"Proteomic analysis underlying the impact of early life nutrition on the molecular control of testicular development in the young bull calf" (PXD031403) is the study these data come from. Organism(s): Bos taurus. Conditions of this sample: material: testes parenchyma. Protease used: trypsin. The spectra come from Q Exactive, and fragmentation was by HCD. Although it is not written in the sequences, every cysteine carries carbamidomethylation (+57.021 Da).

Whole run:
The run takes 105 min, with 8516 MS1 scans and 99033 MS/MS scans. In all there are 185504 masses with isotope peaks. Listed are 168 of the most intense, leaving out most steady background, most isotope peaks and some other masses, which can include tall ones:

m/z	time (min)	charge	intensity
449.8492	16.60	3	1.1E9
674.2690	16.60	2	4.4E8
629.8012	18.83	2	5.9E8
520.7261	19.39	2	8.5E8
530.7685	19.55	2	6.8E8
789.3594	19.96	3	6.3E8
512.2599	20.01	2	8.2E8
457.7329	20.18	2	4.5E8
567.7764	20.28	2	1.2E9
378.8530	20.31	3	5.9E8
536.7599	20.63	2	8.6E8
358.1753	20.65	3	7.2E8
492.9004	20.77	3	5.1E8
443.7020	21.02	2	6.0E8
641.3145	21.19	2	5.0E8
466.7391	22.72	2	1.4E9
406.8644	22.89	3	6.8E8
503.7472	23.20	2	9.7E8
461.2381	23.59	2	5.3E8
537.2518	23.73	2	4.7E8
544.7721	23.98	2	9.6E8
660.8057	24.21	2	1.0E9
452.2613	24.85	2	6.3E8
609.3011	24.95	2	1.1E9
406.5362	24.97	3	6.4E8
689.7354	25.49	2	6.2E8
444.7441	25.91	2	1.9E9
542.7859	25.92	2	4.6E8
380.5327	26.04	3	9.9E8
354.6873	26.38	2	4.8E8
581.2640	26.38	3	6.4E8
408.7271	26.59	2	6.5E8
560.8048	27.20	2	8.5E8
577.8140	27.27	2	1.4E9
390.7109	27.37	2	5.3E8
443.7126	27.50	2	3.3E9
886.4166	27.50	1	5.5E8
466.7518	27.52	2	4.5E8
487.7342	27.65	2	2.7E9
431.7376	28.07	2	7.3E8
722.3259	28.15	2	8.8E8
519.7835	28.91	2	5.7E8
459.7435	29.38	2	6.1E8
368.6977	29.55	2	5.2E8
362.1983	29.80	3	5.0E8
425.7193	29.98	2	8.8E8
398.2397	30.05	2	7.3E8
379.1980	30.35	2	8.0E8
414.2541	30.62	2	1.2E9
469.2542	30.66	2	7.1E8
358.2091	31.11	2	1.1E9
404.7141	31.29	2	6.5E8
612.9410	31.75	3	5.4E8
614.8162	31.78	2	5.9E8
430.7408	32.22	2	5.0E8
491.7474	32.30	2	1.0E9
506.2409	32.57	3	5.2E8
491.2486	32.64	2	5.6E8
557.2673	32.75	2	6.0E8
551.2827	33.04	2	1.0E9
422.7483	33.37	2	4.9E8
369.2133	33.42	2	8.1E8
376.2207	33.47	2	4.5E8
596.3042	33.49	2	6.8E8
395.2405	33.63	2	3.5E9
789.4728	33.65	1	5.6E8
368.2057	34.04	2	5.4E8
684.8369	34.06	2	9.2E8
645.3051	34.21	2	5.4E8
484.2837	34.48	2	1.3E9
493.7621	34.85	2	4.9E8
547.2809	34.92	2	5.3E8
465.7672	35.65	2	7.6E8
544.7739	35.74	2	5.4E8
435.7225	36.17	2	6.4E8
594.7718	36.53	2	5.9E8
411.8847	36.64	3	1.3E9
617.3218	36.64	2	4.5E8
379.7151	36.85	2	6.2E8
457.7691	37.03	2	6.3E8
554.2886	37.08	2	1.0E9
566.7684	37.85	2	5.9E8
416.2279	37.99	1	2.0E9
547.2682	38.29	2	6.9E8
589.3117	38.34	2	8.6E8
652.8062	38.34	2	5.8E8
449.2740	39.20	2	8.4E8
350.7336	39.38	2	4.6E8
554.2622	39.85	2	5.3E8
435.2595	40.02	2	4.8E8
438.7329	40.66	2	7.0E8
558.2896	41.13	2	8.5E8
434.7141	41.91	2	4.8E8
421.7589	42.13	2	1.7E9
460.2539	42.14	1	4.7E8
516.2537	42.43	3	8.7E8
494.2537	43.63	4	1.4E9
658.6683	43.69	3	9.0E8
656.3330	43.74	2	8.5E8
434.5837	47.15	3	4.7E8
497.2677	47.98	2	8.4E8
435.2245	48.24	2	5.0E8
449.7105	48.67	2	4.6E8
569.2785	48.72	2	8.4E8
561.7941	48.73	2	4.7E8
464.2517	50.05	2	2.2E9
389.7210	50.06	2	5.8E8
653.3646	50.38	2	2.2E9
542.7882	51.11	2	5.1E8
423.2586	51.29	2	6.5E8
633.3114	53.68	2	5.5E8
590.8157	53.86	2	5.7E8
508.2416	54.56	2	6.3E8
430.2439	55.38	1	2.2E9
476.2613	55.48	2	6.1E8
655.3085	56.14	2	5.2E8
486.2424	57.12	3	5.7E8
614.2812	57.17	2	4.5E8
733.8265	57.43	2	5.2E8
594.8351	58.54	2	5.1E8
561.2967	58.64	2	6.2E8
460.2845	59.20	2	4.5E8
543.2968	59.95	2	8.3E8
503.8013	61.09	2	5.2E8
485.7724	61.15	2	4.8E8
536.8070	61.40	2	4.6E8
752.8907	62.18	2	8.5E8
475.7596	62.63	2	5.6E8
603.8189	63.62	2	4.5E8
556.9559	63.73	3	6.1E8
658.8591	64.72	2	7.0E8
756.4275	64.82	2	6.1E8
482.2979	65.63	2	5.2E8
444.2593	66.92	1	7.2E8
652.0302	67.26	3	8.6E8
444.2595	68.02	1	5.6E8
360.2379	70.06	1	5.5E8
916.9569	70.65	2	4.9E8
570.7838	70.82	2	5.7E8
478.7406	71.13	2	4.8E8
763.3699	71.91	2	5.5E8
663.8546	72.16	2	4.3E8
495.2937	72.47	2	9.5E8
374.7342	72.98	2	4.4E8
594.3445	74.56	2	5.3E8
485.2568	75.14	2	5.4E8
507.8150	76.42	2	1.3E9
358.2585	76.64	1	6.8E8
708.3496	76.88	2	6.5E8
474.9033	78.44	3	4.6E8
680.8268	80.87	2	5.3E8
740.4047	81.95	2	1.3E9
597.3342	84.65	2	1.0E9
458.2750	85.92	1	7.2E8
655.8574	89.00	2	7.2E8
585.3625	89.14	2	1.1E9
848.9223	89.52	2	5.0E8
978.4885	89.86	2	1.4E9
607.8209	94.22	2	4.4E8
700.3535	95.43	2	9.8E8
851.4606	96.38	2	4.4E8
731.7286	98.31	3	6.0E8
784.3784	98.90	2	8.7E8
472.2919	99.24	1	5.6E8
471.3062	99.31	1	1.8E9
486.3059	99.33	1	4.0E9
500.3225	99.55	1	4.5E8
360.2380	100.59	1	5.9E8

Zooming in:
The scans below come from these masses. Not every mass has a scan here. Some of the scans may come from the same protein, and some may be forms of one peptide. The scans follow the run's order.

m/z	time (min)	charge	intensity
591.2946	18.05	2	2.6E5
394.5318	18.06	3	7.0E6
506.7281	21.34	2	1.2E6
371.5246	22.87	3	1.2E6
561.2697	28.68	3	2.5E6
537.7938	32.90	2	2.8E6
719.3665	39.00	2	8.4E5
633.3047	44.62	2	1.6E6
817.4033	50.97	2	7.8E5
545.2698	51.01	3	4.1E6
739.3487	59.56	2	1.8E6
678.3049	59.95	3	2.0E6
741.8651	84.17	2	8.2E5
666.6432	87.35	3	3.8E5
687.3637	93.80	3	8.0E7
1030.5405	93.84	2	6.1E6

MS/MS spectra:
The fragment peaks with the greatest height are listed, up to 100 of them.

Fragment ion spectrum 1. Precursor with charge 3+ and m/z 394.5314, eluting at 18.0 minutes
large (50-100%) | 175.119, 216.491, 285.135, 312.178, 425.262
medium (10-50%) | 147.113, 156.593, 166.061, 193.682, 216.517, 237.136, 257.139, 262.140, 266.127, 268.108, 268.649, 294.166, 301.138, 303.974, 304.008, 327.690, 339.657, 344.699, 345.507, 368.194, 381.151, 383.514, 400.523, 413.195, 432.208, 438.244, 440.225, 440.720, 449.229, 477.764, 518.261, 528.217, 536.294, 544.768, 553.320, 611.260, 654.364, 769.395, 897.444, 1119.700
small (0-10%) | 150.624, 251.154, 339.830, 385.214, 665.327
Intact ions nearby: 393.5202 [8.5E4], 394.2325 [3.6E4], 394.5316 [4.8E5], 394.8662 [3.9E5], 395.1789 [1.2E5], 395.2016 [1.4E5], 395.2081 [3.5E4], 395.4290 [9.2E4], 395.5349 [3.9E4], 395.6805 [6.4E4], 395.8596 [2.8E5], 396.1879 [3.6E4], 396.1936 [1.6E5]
Matched peaks: 312.18 [y2] | 425.26 [y3] | 285.14 [b2] | 175.12 [y1] | 345.51 [y8^3] | 440.72 [y7-NH3^2] | 440.23 [y7-H2O^2] | 536.29 [y4-NH3] | 528.22 [b4] | 257.14 [a2] | 156.59 [y2^2] | 413.20 [b3] | 553.32 [y4] | 327.69 [y5^2] | 381.15 [internal HQD] | 268.65 [y4-NH3^2] | 611.26 [b5-H2O] | 769.40 [y6] | 654.36 [y5] | 897.44 [y7] | 266.13 [internal HQ] | 294.17 [y2-H2O] | 449.23 [y7^2]
Match: FHQDTQLHR
Estimated probability: 99%
Competing matches: none in contention
From: Nucleotide exchange factor SIL1 (SIL1, Q32KV6)

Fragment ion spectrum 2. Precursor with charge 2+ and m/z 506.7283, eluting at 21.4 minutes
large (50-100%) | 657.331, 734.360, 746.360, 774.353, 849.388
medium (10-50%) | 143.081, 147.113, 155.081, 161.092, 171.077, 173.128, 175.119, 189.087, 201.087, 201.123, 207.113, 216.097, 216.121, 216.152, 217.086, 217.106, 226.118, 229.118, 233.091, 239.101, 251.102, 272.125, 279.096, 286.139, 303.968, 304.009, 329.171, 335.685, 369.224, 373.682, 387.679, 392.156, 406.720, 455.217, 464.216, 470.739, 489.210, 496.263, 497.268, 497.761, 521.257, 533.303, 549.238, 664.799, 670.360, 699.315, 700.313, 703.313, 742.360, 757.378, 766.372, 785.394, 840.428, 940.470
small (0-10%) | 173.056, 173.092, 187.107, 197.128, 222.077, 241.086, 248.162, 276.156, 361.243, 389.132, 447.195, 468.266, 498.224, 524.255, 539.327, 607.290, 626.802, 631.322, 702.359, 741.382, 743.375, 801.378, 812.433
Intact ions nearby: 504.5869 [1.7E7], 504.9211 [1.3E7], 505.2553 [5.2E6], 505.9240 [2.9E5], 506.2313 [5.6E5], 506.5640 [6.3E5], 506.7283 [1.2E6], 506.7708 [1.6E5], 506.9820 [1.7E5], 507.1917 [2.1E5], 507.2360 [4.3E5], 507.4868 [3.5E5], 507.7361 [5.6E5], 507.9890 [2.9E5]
Matched peaks: 774.35 [b7] | 734.36 [y7] | 849.39 [y8] | 746.36 [a7] | 239.10 [y2] | 251.10 [a2] | 279.10 [b2] | 549.24 [b4] | 703.31 [b6] | 226.12 [internal PGA] | 387.68 [b7^2] | 464.22 [y5] | 498.22 [p-NH3^2]
Match: YDNRPGAYG
Estimated probability: 95%
Competing matches: none in contention
From: RNA binding motif protein 3 (RBM3, F6RBQ9)

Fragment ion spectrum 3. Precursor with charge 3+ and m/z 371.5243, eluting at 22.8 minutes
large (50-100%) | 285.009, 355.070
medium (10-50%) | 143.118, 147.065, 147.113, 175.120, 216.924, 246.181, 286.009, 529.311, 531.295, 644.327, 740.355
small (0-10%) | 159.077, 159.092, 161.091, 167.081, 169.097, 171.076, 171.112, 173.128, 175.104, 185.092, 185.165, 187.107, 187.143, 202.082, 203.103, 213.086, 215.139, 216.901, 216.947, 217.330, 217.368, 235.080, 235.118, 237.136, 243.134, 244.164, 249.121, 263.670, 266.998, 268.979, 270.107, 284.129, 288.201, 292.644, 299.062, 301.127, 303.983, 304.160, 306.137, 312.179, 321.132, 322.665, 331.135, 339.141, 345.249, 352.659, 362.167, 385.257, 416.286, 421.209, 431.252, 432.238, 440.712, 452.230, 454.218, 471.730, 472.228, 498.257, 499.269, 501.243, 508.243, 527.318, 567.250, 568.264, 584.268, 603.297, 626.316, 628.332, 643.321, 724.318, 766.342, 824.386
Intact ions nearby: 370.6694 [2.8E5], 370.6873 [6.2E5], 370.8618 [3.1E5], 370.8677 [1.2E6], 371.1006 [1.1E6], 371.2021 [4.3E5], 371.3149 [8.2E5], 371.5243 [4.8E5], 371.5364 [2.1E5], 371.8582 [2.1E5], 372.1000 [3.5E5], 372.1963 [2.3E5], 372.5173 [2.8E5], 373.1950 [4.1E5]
Matched peaks: 143.12 [a2] | 175.12 [y1] | 740.36 [y5] | 312.18 [y2] | 626.32 [y4] | 171.11 [b2] | 498.26 [y3] | 472.23 [y7^2+i] | 471.73 [y7^2] | 421.21 [y6^2] | 159.09 [W immonium] | 362.17 [y5-NH3^2] | 244.16 [a3] | 824.39 [y6-NH3]
Match: AVTTNQWHR
Estimated probability: 90%
Competing matches: none in contention
From: SEC23-interacting protein (SEC23IP, A0AAA9TNE8)

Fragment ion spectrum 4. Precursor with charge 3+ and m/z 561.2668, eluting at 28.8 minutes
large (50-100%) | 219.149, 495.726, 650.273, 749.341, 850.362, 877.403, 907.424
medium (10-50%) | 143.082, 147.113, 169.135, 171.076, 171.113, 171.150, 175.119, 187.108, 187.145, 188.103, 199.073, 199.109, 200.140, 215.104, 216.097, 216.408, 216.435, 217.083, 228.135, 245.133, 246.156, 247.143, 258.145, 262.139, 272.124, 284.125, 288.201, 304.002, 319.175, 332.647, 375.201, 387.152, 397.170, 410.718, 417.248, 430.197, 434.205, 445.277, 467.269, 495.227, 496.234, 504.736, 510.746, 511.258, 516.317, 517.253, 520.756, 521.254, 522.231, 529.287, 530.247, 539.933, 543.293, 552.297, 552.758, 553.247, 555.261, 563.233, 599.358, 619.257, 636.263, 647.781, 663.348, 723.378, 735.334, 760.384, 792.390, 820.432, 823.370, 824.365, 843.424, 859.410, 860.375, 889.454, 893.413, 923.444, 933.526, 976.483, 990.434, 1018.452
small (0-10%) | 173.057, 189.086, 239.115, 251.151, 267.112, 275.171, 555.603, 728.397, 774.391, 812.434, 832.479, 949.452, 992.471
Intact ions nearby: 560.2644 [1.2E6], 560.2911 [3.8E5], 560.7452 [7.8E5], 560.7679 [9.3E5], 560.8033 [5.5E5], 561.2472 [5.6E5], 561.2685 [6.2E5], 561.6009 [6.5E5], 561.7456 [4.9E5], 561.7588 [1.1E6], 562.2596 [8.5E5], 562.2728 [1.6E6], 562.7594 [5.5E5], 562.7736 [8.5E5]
Matched peaks: 147.11 [y1] | 539.93 [p-CH4SO^3] | 889.45 [y8] | 517.25 [b4] | 647.78 [b11^2] | 397.17 [b6^2] | 445.28 [y4] | 258.15 [y2-NH3] | 332.65 [b5^2] | 619.26 [b10^2] | 555.26 [p-H2O^3] | 251.15 [b2] | 275.17 [y2]
Match: HIEHM[Oxidation]ESDELGLQK
Estimated probability: 90%
Competing matches: none in contention
From: E3 ubiquitin protein ligase (RNF40, A0AAA9TGQ3)
Probable second peptide in the scan: NTDEM[Oxidation]VELR, charge 2, m/z 561.76; its peaks: 175.12 [y1] | 216.10 [b2] | 288.20 [y2] | 417.25 [y3] | 516.32 [y4] | 663.35 [y5] | 792.39 [y6] | 907.42 [y7]

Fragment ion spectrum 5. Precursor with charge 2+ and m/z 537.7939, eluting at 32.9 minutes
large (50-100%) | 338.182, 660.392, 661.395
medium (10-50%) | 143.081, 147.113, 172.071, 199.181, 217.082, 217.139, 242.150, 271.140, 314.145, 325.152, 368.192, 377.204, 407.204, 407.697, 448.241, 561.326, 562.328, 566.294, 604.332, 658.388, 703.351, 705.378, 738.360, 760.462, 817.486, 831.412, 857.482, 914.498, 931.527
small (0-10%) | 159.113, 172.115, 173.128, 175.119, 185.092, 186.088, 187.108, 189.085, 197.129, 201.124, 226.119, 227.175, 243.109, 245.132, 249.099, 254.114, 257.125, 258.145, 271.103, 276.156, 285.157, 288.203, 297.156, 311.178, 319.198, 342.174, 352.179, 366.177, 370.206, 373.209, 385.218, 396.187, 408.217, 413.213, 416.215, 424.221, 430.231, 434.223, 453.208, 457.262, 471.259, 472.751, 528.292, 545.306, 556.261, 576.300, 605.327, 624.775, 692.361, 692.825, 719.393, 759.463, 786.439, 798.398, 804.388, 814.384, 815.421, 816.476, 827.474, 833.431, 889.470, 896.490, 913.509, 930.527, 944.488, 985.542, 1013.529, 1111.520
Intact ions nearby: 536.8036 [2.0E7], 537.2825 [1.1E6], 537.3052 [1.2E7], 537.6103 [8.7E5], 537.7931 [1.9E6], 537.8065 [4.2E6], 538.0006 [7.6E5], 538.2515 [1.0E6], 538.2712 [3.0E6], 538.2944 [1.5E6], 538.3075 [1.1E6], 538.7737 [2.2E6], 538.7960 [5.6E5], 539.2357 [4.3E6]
Matched peaks: 705.38 [y7] | 147.11 [y1] | 604.33 [y6] | 242.15 [b3] | 833.43 [y8] | 434.22 [y4] | 471.26 [b5] | 319.20 [y3] | 201.12 [y2-NH3] | 408.22 [y8-H2O^2] | 370.21 [b4] | 815.42 [y8-H2O] | 416.22 [y4-H2O]
Match: GALQTGIDTAK
Estimated probability: 90%
Competing matches: none in contention
From: Perilipin-4 (PLIN4, A0A3Q1LS93)
Probable second peptide in the scan: AANGVVLATEK, charge 2, m/z 536.80; its peaks: 143.08 [b2] | 257.13 [b3] | 276.16 [y2] | 314.15 [b4] | 377.20 [y3] | 413.21 [b5] | 448.24 [y4] | 561.33 [y5] | 660.39 [y6] | 759.46 [y7] | 930.53 [y9]

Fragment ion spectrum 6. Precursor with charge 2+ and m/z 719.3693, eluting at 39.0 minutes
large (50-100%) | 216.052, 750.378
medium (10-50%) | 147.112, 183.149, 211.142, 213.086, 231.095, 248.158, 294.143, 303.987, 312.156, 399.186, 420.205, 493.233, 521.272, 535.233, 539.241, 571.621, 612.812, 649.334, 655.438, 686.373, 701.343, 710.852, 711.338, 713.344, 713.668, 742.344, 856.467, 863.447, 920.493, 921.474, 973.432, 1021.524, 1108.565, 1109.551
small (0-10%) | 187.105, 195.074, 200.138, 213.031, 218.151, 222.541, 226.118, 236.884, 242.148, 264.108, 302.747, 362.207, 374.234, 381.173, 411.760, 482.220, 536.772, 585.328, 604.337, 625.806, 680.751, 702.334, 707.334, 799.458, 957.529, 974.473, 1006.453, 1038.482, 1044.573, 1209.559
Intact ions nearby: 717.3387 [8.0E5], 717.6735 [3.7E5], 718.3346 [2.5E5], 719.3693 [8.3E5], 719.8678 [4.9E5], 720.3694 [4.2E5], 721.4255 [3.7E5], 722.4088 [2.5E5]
Matched peaks: 750.38 [y8] | 920.49 [y10] | 649.33 [y7] | 1108.57 [y12] | 147.11 [y1] | 312.16 [b3-H2O] | 1021.52 [y11] | 213.09 [b2-H2O] | 710.85 [p-NH3^2] | 231.10 [b2] | 399.19 [b4-H2O] | 521.27 [y5] | 957.53 [y11-CH4SO] | 374.23 [y4] | 218.15 [y2] | 200.14 [y2-H2O]
Match: ETVSTGLTGAM[Oxidation]GVAK
Estimated probability: 99%
Competing matches: none in contention
From: Perilipin-4 (PLIN4, A0A3Q1LS93)

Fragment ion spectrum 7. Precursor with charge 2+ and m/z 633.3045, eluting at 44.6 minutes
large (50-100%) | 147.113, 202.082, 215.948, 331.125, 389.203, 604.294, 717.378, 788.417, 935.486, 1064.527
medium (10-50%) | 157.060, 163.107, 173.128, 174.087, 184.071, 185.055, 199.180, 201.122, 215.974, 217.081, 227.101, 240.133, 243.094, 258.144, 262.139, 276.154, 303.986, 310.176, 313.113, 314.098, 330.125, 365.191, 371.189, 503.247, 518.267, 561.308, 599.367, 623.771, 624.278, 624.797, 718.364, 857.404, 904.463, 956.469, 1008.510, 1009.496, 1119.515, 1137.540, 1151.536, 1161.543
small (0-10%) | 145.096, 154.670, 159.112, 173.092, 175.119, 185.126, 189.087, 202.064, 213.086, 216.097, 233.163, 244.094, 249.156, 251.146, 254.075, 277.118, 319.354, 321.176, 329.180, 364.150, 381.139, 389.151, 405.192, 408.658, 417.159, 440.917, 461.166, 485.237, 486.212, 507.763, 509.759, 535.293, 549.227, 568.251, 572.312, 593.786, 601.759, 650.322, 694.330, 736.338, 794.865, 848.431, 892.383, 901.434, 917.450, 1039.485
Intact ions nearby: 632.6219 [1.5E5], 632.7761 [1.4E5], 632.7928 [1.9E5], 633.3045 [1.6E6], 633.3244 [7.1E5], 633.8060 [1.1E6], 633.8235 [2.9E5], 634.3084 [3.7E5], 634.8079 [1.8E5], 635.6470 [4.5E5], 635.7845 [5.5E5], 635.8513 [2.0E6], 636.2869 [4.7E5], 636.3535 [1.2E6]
Matched peaks: 935.49 [y8] | 788.42 [y7] | 202.08 [b2] | 389.20 [y3] | 717.38 [y6] | 331.13 [b3] | 147.11 [y1] | 1064.53 [y9] | 604.29 [y5] | 174.09 [a2] | 503.25 [y4] | 313.11 [b3-H2O] | 217.08 [internal SE] | 185.06 [b2-NH3] | 371.19 [y3-H2O] | 624.80 [p-NH3^2] | 184.07 [b2-H2O] | 314.10 [b3-NH3] | 258.14 [y2-H2O] | 276.15 [y2] | 277.12 [internal EF] | 549.23 [b5] | 216.10 [internal TN] | 189.09 [internal SE-CO] | 485.24 [y4-H2O] | 364.15 [internal SEF] | 329.18 [internal LTN] | 461.17 [b4-NH3]
Match: NSEFALTNP[Oxidation]EK
Estimated probability: 90%
Competing matches: none in contention
From: Nucleotide exchange factor SIL1 (SIL1, Q32KV6)

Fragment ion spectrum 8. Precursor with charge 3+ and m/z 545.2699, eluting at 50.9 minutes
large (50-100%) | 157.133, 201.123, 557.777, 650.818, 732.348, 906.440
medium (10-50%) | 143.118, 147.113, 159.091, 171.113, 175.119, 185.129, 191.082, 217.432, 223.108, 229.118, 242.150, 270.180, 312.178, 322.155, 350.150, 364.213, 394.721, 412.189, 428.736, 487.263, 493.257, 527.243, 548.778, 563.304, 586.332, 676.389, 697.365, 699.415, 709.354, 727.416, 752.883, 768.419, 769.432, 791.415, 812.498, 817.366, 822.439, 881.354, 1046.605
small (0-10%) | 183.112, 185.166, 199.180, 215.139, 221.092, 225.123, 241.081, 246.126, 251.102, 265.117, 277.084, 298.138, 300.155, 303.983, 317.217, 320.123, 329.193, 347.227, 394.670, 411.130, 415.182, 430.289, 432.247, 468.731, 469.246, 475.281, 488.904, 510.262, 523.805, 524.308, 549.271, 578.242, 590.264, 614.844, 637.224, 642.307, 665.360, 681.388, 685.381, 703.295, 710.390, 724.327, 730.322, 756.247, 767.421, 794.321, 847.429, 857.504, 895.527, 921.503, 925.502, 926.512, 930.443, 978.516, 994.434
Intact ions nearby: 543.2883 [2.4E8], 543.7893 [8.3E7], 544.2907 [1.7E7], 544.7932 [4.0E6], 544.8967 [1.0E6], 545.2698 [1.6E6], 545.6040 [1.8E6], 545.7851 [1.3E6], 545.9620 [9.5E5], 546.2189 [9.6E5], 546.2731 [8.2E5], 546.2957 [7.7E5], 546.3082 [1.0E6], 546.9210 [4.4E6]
Matched peaks: 732.35 [y11^2] | 650.82 [y10^2] | 557.78 [y9^2] | 143.12 [a2] | 493.26 [y8^2] | 171.11 [b2] | 364.21 [y6^2] | 175.12 [y1] | 548.78 [y9-H2O^2] | 727.42 [y6] | 428.74 [y7^2] | 159.09 [W immonium] | 710.39 [y6-NH3] | 642.31 [y10-NH3^2] | 430.29 [y3] | 298.14 [internal EPA]
Match: AVYWEEEPAEVRR
Estimated probability: 99%
Competing matches: none in contention
From: SEC23-interacting protein (SEC23IP, A0AAA9TNE8)
Probable second peptide in the scan: ALDDISESIK, charge 2, m/z 545.78; its peaks: 147.11 [y1] | 185.13 [b2] | 300.16 [b3] | 347.23 [y3] | 415.18 [b4] | 563.30 [y5] | 676.39 [y6] | 791.42 [y7] | 906.44 [y8]

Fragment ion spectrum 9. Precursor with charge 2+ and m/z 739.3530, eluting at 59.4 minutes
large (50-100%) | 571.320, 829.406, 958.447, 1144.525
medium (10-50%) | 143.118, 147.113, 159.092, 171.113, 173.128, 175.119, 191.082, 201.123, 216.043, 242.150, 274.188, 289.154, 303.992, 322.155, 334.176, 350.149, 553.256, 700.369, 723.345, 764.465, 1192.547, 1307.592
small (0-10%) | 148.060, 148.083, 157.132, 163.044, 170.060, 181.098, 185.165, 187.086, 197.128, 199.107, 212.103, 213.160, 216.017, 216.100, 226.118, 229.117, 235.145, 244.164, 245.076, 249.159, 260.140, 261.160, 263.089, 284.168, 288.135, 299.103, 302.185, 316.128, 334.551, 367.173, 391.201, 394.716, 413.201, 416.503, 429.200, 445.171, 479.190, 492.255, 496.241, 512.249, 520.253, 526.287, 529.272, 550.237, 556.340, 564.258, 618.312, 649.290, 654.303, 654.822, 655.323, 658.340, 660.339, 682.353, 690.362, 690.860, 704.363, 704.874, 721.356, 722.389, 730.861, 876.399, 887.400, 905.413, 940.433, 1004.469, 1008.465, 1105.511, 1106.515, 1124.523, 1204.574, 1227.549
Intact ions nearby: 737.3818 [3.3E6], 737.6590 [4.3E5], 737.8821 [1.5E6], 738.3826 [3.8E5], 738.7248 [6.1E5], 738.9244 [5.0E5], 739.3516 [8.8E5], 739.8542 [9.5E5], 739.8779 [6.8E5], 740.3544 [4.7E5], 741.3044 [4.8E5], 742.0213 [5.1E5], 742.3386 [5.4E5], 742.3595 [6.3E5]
Compared with scan 8, the neutral mass is about 156.10 Da lighter. Shared peaks include scan 8's b2 and y1. Moved by the same mass, divided by the ion's charge: scan 8's y3 to 274.19 (y2 here), y6 to 571.32 (y5 here), y11^2 to 654.30 (y10^2 here).
Matched peaks: 958.45 [y8] | 571.32 [y5] | 829.41 [y7] | 1144.53 [y9] | 350.15 [internal YW] | 700.37 [y6] | 334.18 [b3] | 322.16 [internal YW-CO] | 171.11 [b2] | 175.12 [y1] | 159.09 [W immonium] | 1307.59 [y10] | 274.19 [y2] | 143.12 [a2] | 201.12 [internal EV-CO] | 316.13 [internal WE] | 940.43 [y8-H2O] | 520.25 [b4] | 479.19 [internal YWE] | 288.14 [internal WE-CO] | 682.35 [y6-H2O] | 229.12 [internal EV] | 564.26 [y9-NH3^2] | 654.30 [y10^2] | 445.17 [internal WEE]
Match: AVYWEEEPAEVR
Estimated probability: 99%
Competing matches: none in contention
From: SEC23-interacting protein (SEC23IP, A0AAA9TNE8)

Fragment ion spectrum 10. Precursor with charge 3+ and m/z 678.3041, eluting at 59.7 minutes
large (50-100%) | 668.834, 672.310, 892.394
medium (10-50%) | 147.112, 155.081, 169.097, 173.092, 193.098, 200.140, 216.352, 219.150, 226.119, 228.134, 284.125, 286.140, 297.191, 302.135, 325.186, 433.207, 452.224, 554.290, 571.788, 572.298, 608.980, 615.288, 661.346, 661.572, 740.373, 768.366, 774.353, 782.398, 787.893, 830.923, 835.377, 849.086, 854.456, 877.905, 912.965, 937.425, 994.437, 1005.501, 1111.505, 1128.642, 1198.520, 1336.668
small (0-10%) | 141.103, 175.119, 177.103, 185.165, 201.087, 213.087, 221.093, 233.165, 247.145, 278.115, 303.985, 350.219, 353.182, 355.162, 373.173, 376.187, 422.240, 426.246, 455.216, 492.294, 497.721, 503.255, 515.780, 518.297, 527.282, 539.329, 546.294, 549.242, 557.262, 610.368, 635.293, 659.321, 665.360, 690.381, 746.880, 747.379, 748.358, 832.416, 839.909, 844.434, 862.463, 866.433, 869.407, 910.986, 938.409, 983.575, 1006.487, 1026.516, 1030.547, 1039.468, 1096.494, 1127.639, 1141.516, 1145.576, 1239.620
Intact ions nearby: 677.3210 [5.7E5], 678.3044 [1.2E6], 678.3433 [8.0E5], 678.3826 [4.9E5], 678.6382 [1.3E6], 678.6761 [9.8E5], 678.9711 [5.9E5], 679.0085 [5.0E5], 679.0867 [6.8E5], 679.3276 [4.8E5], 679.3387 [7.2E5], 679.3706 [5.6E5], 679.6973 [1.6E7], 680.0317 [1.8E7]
Matched peaks: 672.31 [y6] | 892.39 [y8] | 452.22 [y4] | 994.44 [b9] | 1198.52 [b11] | 835.38 [y7] | 615.29 [y5] | 774.35 [b7] | 226.12 [internal PGA] | 877.91 [y16^2] | 937.43 [b8] | 1096.49 [y10] | 1141.52 [b10] | 1039.47 [y9] | 549.24 [b4] | 497.72 [b9^2] | 175.12 [y1] | 278.12 [internal GYG]
Match: YDNRPGAYGFGYGYGYGR
Estimated probability: 99%
Competing matches: none in contention
From: RNA binding motif protein 3 (RBM3, F6RBQ9)
Probable second peptide in the scan: ATEAPAGVPPHPQDLEFTR, charge 3, m/z 678.34; its peaks: 173.09 [b2] | 302.14 [b3] | 373.17 [b4] | 665.36 [y5] | 1005.50 [y8] | 1336.67 [y11]

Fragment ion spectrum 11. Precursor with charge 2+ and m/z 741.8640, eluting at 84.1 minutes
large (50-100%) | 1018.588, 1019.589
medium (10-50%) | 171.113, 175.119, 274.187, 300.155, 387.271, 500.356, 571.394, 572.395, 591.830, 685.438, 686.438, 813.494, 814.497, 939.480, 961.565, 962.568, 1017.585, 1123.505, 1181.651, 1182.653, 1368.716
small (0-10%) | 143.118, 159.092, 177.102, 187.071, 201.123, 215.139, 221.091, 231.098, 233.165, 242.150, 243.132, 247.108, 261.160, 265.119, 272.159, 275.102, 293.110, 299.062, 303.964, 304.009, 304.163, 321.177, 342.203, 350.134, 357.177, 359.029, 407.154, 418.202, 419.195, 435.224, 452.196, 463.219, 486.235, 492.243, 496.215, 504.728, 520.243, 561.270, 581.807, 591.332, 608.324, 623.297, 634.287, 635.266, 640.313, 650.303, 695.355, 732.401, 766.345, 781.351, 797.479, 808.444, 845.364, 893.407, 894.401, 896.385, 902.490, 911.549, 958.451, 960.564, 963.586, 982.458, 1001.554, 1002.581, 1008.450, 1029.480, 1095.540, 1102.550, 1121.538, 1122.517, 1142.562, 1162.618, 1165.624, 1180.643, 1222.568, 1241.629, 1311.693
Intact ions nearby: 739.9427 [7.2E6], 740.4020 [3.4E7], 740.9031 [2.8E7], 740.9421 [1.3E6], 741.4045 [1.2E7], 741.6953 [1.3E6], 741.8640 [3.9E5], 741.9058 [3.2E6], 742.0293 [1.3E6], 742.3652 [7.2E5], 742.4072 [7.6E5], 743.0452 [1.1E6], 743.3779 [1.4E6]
Matched peaks: 175.12 [y1] | 1123.51 [y10] | 261.16 [b2] | 233.17 [a2] | 520.24 [y4] | 304.16 [y2] | 1222.57 [y11] | 781.35 [y6] | 896.39 [y7] | 419.20 [y3] | 634.29 [y5]
Match: LFVGGLN[Deamidated]FNTDER
Estimated probability: 75%
Competing matches: LFVGGLNFN[Deamidated]TDER - 5%
The peaks do not settle the modification site.
From: RNA binding motif protein 3 (RBM3, F6RBQ9), if the peptide is right

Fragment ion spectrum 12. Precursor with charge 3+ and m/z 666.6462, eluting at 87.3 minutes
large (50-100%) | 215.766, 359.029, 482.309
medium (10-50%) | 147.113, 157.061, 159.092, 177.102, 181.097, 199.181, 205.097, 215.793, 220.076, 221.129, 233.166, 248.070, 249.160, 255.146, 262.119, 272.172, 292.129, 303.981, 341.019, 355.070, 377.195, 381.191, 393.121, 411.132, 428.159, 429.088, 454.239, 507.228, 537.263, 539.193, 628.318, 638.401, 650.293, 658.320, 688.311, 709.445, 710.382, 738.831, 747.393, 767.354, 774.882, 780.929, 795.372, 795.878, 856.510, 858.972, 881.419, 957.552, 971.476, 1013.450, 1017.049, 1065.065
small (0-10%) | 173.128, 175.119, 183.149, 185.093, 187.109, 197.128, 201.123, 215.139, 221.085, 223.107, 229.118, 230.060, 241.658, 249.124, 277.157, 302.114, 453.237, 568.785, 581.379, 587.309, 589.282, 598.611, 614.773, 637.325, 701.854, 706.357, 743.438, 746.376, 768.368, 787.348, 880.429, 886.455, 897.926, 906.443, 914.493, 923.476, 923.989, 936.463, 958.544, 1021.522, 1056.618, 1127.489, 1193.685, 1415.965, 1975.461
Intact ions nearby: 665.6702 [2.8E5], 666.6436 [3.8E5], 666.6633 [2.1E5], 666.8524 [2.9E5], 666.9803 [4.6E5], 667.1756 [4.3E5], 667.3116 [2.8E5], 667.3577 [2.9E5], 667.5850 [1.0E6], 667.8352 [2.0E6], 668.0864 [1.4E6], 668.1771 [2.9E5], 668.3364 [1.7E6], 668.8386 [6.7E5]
Matched peaks: 177.10 [a2] | 738.83 [y13^2] | 1013.45 [y9] | 205.10 [b2] | 377.20 [y3] | 262.12 [b3] | 688.31 [y12^2] | 507.23 [y9^2] | 650.29 [y6] | 795.88 [y14^2+i] | 795.37 [y14^2] | 175.12 [y1] | 598.61 [y16^3] | 787.35 [y7] | 614.77 [y11^2] | 1127.49 [y10]
Match: GFGFITFTNPEHASN[Deamidated]AMR
Estimated probability: 85%
Competing matches: none in contention
From: RNA binding motif protein 3 (RBM3, F6RBQ9)

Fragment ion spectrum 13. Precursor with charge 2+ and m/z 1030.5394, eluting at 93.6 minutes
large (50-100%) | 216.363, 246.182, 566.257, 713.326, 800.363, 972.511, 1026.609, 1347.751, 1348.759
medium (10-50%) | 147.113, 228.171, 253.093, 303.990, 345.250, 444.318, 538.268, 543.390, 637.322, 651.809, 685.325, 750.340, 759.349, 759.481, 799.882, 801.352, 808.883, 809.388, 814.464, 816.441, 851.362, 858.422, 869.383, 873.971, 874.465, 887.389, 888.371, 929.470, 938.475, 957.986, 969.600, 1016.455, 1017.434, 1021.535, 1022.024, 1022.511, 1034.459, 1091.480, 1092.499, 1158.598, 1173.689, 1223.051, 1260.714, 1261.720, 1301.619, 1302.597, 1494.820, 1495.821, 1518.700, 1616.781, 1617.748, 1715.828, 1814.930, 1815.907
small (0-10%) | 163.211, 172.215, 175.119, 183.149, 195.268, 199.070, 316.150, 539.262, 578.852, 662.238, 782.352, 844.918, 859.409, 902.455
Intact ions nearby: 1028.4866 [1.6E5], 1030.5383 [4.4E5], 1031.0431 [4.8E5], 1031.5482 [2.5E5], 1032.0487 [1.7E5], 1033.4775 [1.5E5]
Matched peaks: 713.33 [b6] | 1348.76 [y13+i] | 1347.75 [y13] | 246.18 [y2] | 566.26 [b5] | 1026.61 [y10] | 800.36 [b7] | 750.34 [b14-H2O^2] | 1022.02 [p-NH3^2] | 1495.82 [y14+i] | 345.25 [y3] | 809.39 [b15^2+i] | 1034.46 [b9] | 1494.82 [y14] | 444.32 [y4] | 1301.62 [b12] | 759.35 [b14^2] | 147.11 [y1] | 808.88 [b15^2] | 1091.48 [b10] | 858.42 [b16^2] | 1173.69 [y11] | 816.44 [y15^2] | 1261.72 [y12+i] | 1260.71 [y12] | 969.60 [y9] | 1715.83 [b16] | 1016.46 [b9-H2O] | 1021.54 [p-H2O^2] | 938.48 [y17^2] | 887.39 [b8] | 869.38 [b8-H2O] | 543.39 [y5] | 799.88 [b15-H2O^2] | 929.47 [y17-H2O^2] | 253.09 [internal DH] | 228.17 [y2-H2O] | 316.15 [internal SEV] | 782.35 [b7-H2O]
Match: ALEDHFSSFGPISEVVVVK
Estimated probability: 99%
Competing matches: none in contention
From: RNA binding motif protein 3 (RBM3, F6RBQ9)

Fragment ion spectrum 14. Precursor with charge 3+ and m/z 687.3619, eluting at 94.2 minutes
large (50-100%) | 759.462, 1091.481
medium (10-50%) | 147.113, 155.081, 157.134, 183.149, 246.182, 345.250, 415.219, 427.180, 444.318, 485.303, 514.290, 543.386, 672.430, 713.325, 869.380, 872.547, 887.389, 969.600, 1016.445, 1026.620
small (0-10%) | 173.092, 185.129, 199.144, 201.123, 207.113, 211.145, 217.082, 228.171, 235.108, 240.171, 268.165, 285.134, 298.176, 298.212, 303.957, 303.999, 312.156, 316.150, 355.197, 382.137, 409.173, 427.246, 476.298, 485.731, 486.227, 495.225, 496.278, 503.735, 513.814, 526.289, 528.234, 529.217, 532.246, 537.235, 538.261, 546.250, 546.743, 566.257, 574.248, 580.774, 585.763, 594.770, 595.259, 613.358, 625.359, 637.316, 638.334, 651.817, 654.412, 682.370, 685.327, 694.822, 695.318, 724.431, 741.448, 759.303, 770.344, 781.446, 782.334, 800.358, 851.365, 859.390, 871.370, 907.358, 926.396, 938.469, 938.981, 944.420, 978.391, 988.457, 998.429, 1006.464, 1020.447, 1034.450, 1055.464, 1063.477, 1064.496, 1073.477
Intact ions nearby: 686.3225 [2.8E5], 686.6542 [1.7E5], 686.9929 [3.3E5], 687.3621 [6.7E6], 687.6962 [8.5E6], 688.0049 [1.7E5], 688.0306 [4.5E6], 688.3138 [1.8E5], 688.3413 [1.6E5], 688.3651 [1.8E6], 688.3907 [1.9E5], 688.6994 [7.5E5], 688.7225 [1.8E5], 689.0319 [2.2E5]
The same neutral mass as scan 13, at another charge. Recurring here: that scan's b10, y1, y2, y3, y4, y5, y9 and y10.
Matched peaks: 759.46 [y7] | 1091.48 [b10] | 485.30 [y9^2] | 183.15 [internal PI-CO] | 872.55 [y8] | 969.60 [y9] | 672.43 [y6] | 869.38 [b8-H2O] | 155.08 [internal GP] | 887.39 [b8] | 157.13 [a2] | 1016.45 [b9-H2O] | 1026.62 [y10] | 543.39 [y5] | 415.22 [internal SEVV] | 345.25 [y3] | 713.33 [b6] | 147.11 [y1] | 444.32 [y4] | 246.18 [y2] | 1034.45 [b9] | 316.15 [internal SEV] | 800.36 [b7] | 1073.48 [b10-H2O] | 211.15 [internal PI] | 566.26 [b5] | 185.13 [b2] | 625.36 [internal PISEVV] | 594.77 [b11^2] | 268.17 [internal GPI] | 1006.46 [a9] | 538.26 [a5] | 513.81 [y10^2] | 526.29 [internal PISEV] | 476.30 [y9-H2O^2] | 217.08 [internal SE] | 685.33 [a6] | 585.76 [b11-H2O^2] | 298.18 [internal PIS] | 199.14 [internal VV] | 207.11 [internal FS-CO] | 741.45 [y7-H2O] | 537.24 [b10-H2O^2] | 235.11 [internal FS] | 355.20 [internal GPIS] | 298.21 [internal VVV] | 285.13 [internal HF] | 695.32 [b6-H2O] | 382.14 [internal EDH] | 859.39 [a8] | 201.12 [internal IS] | 694.82 [b13^2] | 654.41 [y6-H2O] | 228.17 [y2-H2O]
Match: ALEDHFSSFGPISEVVVVK
Estimated probability: 99%
Competing matches: none in contention
From: RNA binding motif protein 3 (RBM3, F6RBQ9)

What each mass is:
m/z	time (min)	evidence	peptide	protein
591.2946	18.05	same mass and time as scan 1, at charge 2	FHQDTQLHR	SIL1
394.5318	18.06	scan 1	FHQDTQLHR	SIL1
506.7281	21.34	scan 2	YDNRPGAYG	RBM3
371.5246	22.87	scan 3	AVTTNQWHR	SEC23IP
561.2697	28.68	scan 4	HIEHM[Oxidation]ESDELGLQK	RNF40
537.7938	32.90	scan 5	GALQTGIDTAK	PLIN4
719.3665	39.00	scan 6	ETVSTGLTGAM[Oxidation]GVAK	PLIN4
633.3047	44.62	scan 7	NSEFALTNP[Oxidation]EK	SIL1
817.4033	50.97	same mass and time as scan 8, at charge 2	AVYWEEEPAEVRR	SEC23IP
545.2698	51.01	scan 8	AVYWEEEPAEVRR	SEC23IP
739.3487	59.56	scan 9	AVYWEEEPAEVR	SEC23IP
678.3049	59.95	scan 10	YDNRPGAYGFGYGYGYGR	RBM3
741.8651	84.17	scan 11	LFVGGLN[Deamidated]FNTDER (uncertain)	RBM3, if the peptide is right
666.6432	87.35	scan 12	GFGFITFTNPEHASN[Deamidated]AMR	RBM3
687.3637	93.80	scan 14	ALEDHFSSFGPISEVVVVK	RBM3
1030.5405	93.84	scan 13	ALEDHFSSFGPISEVVVVK	RBM3

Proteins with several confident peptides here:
- Scans 1 and 7: 2 peptides of Nucleotide exchange factor SIL1 (SIL1, Q32KV6). These scans cover residues 34-44 and 413-421 of its 462 residues.
- Scans 2, 10, 12, 13 and 14: 4 peptides of RNA binding motif protein 3 (RBM3, F6RBQ9). These scans cover residues 21-39, 48-65 and 117-134 of its 159 residues. Scan 11 may belong here too.
- Scans 3, 8 and 9: 3 peptides of SEC23-interacting protein (SEC23IP, A0AAA9TNE8). These scans cover residues 294-306 and 337-345 of its 966 residues.
- Scans 5 and 6: 2 peptides of Perilipin-4 (PLIN4, A0A3Q1LS93). These scans cover residues 152-162 and 368-382 of its 1707 residues.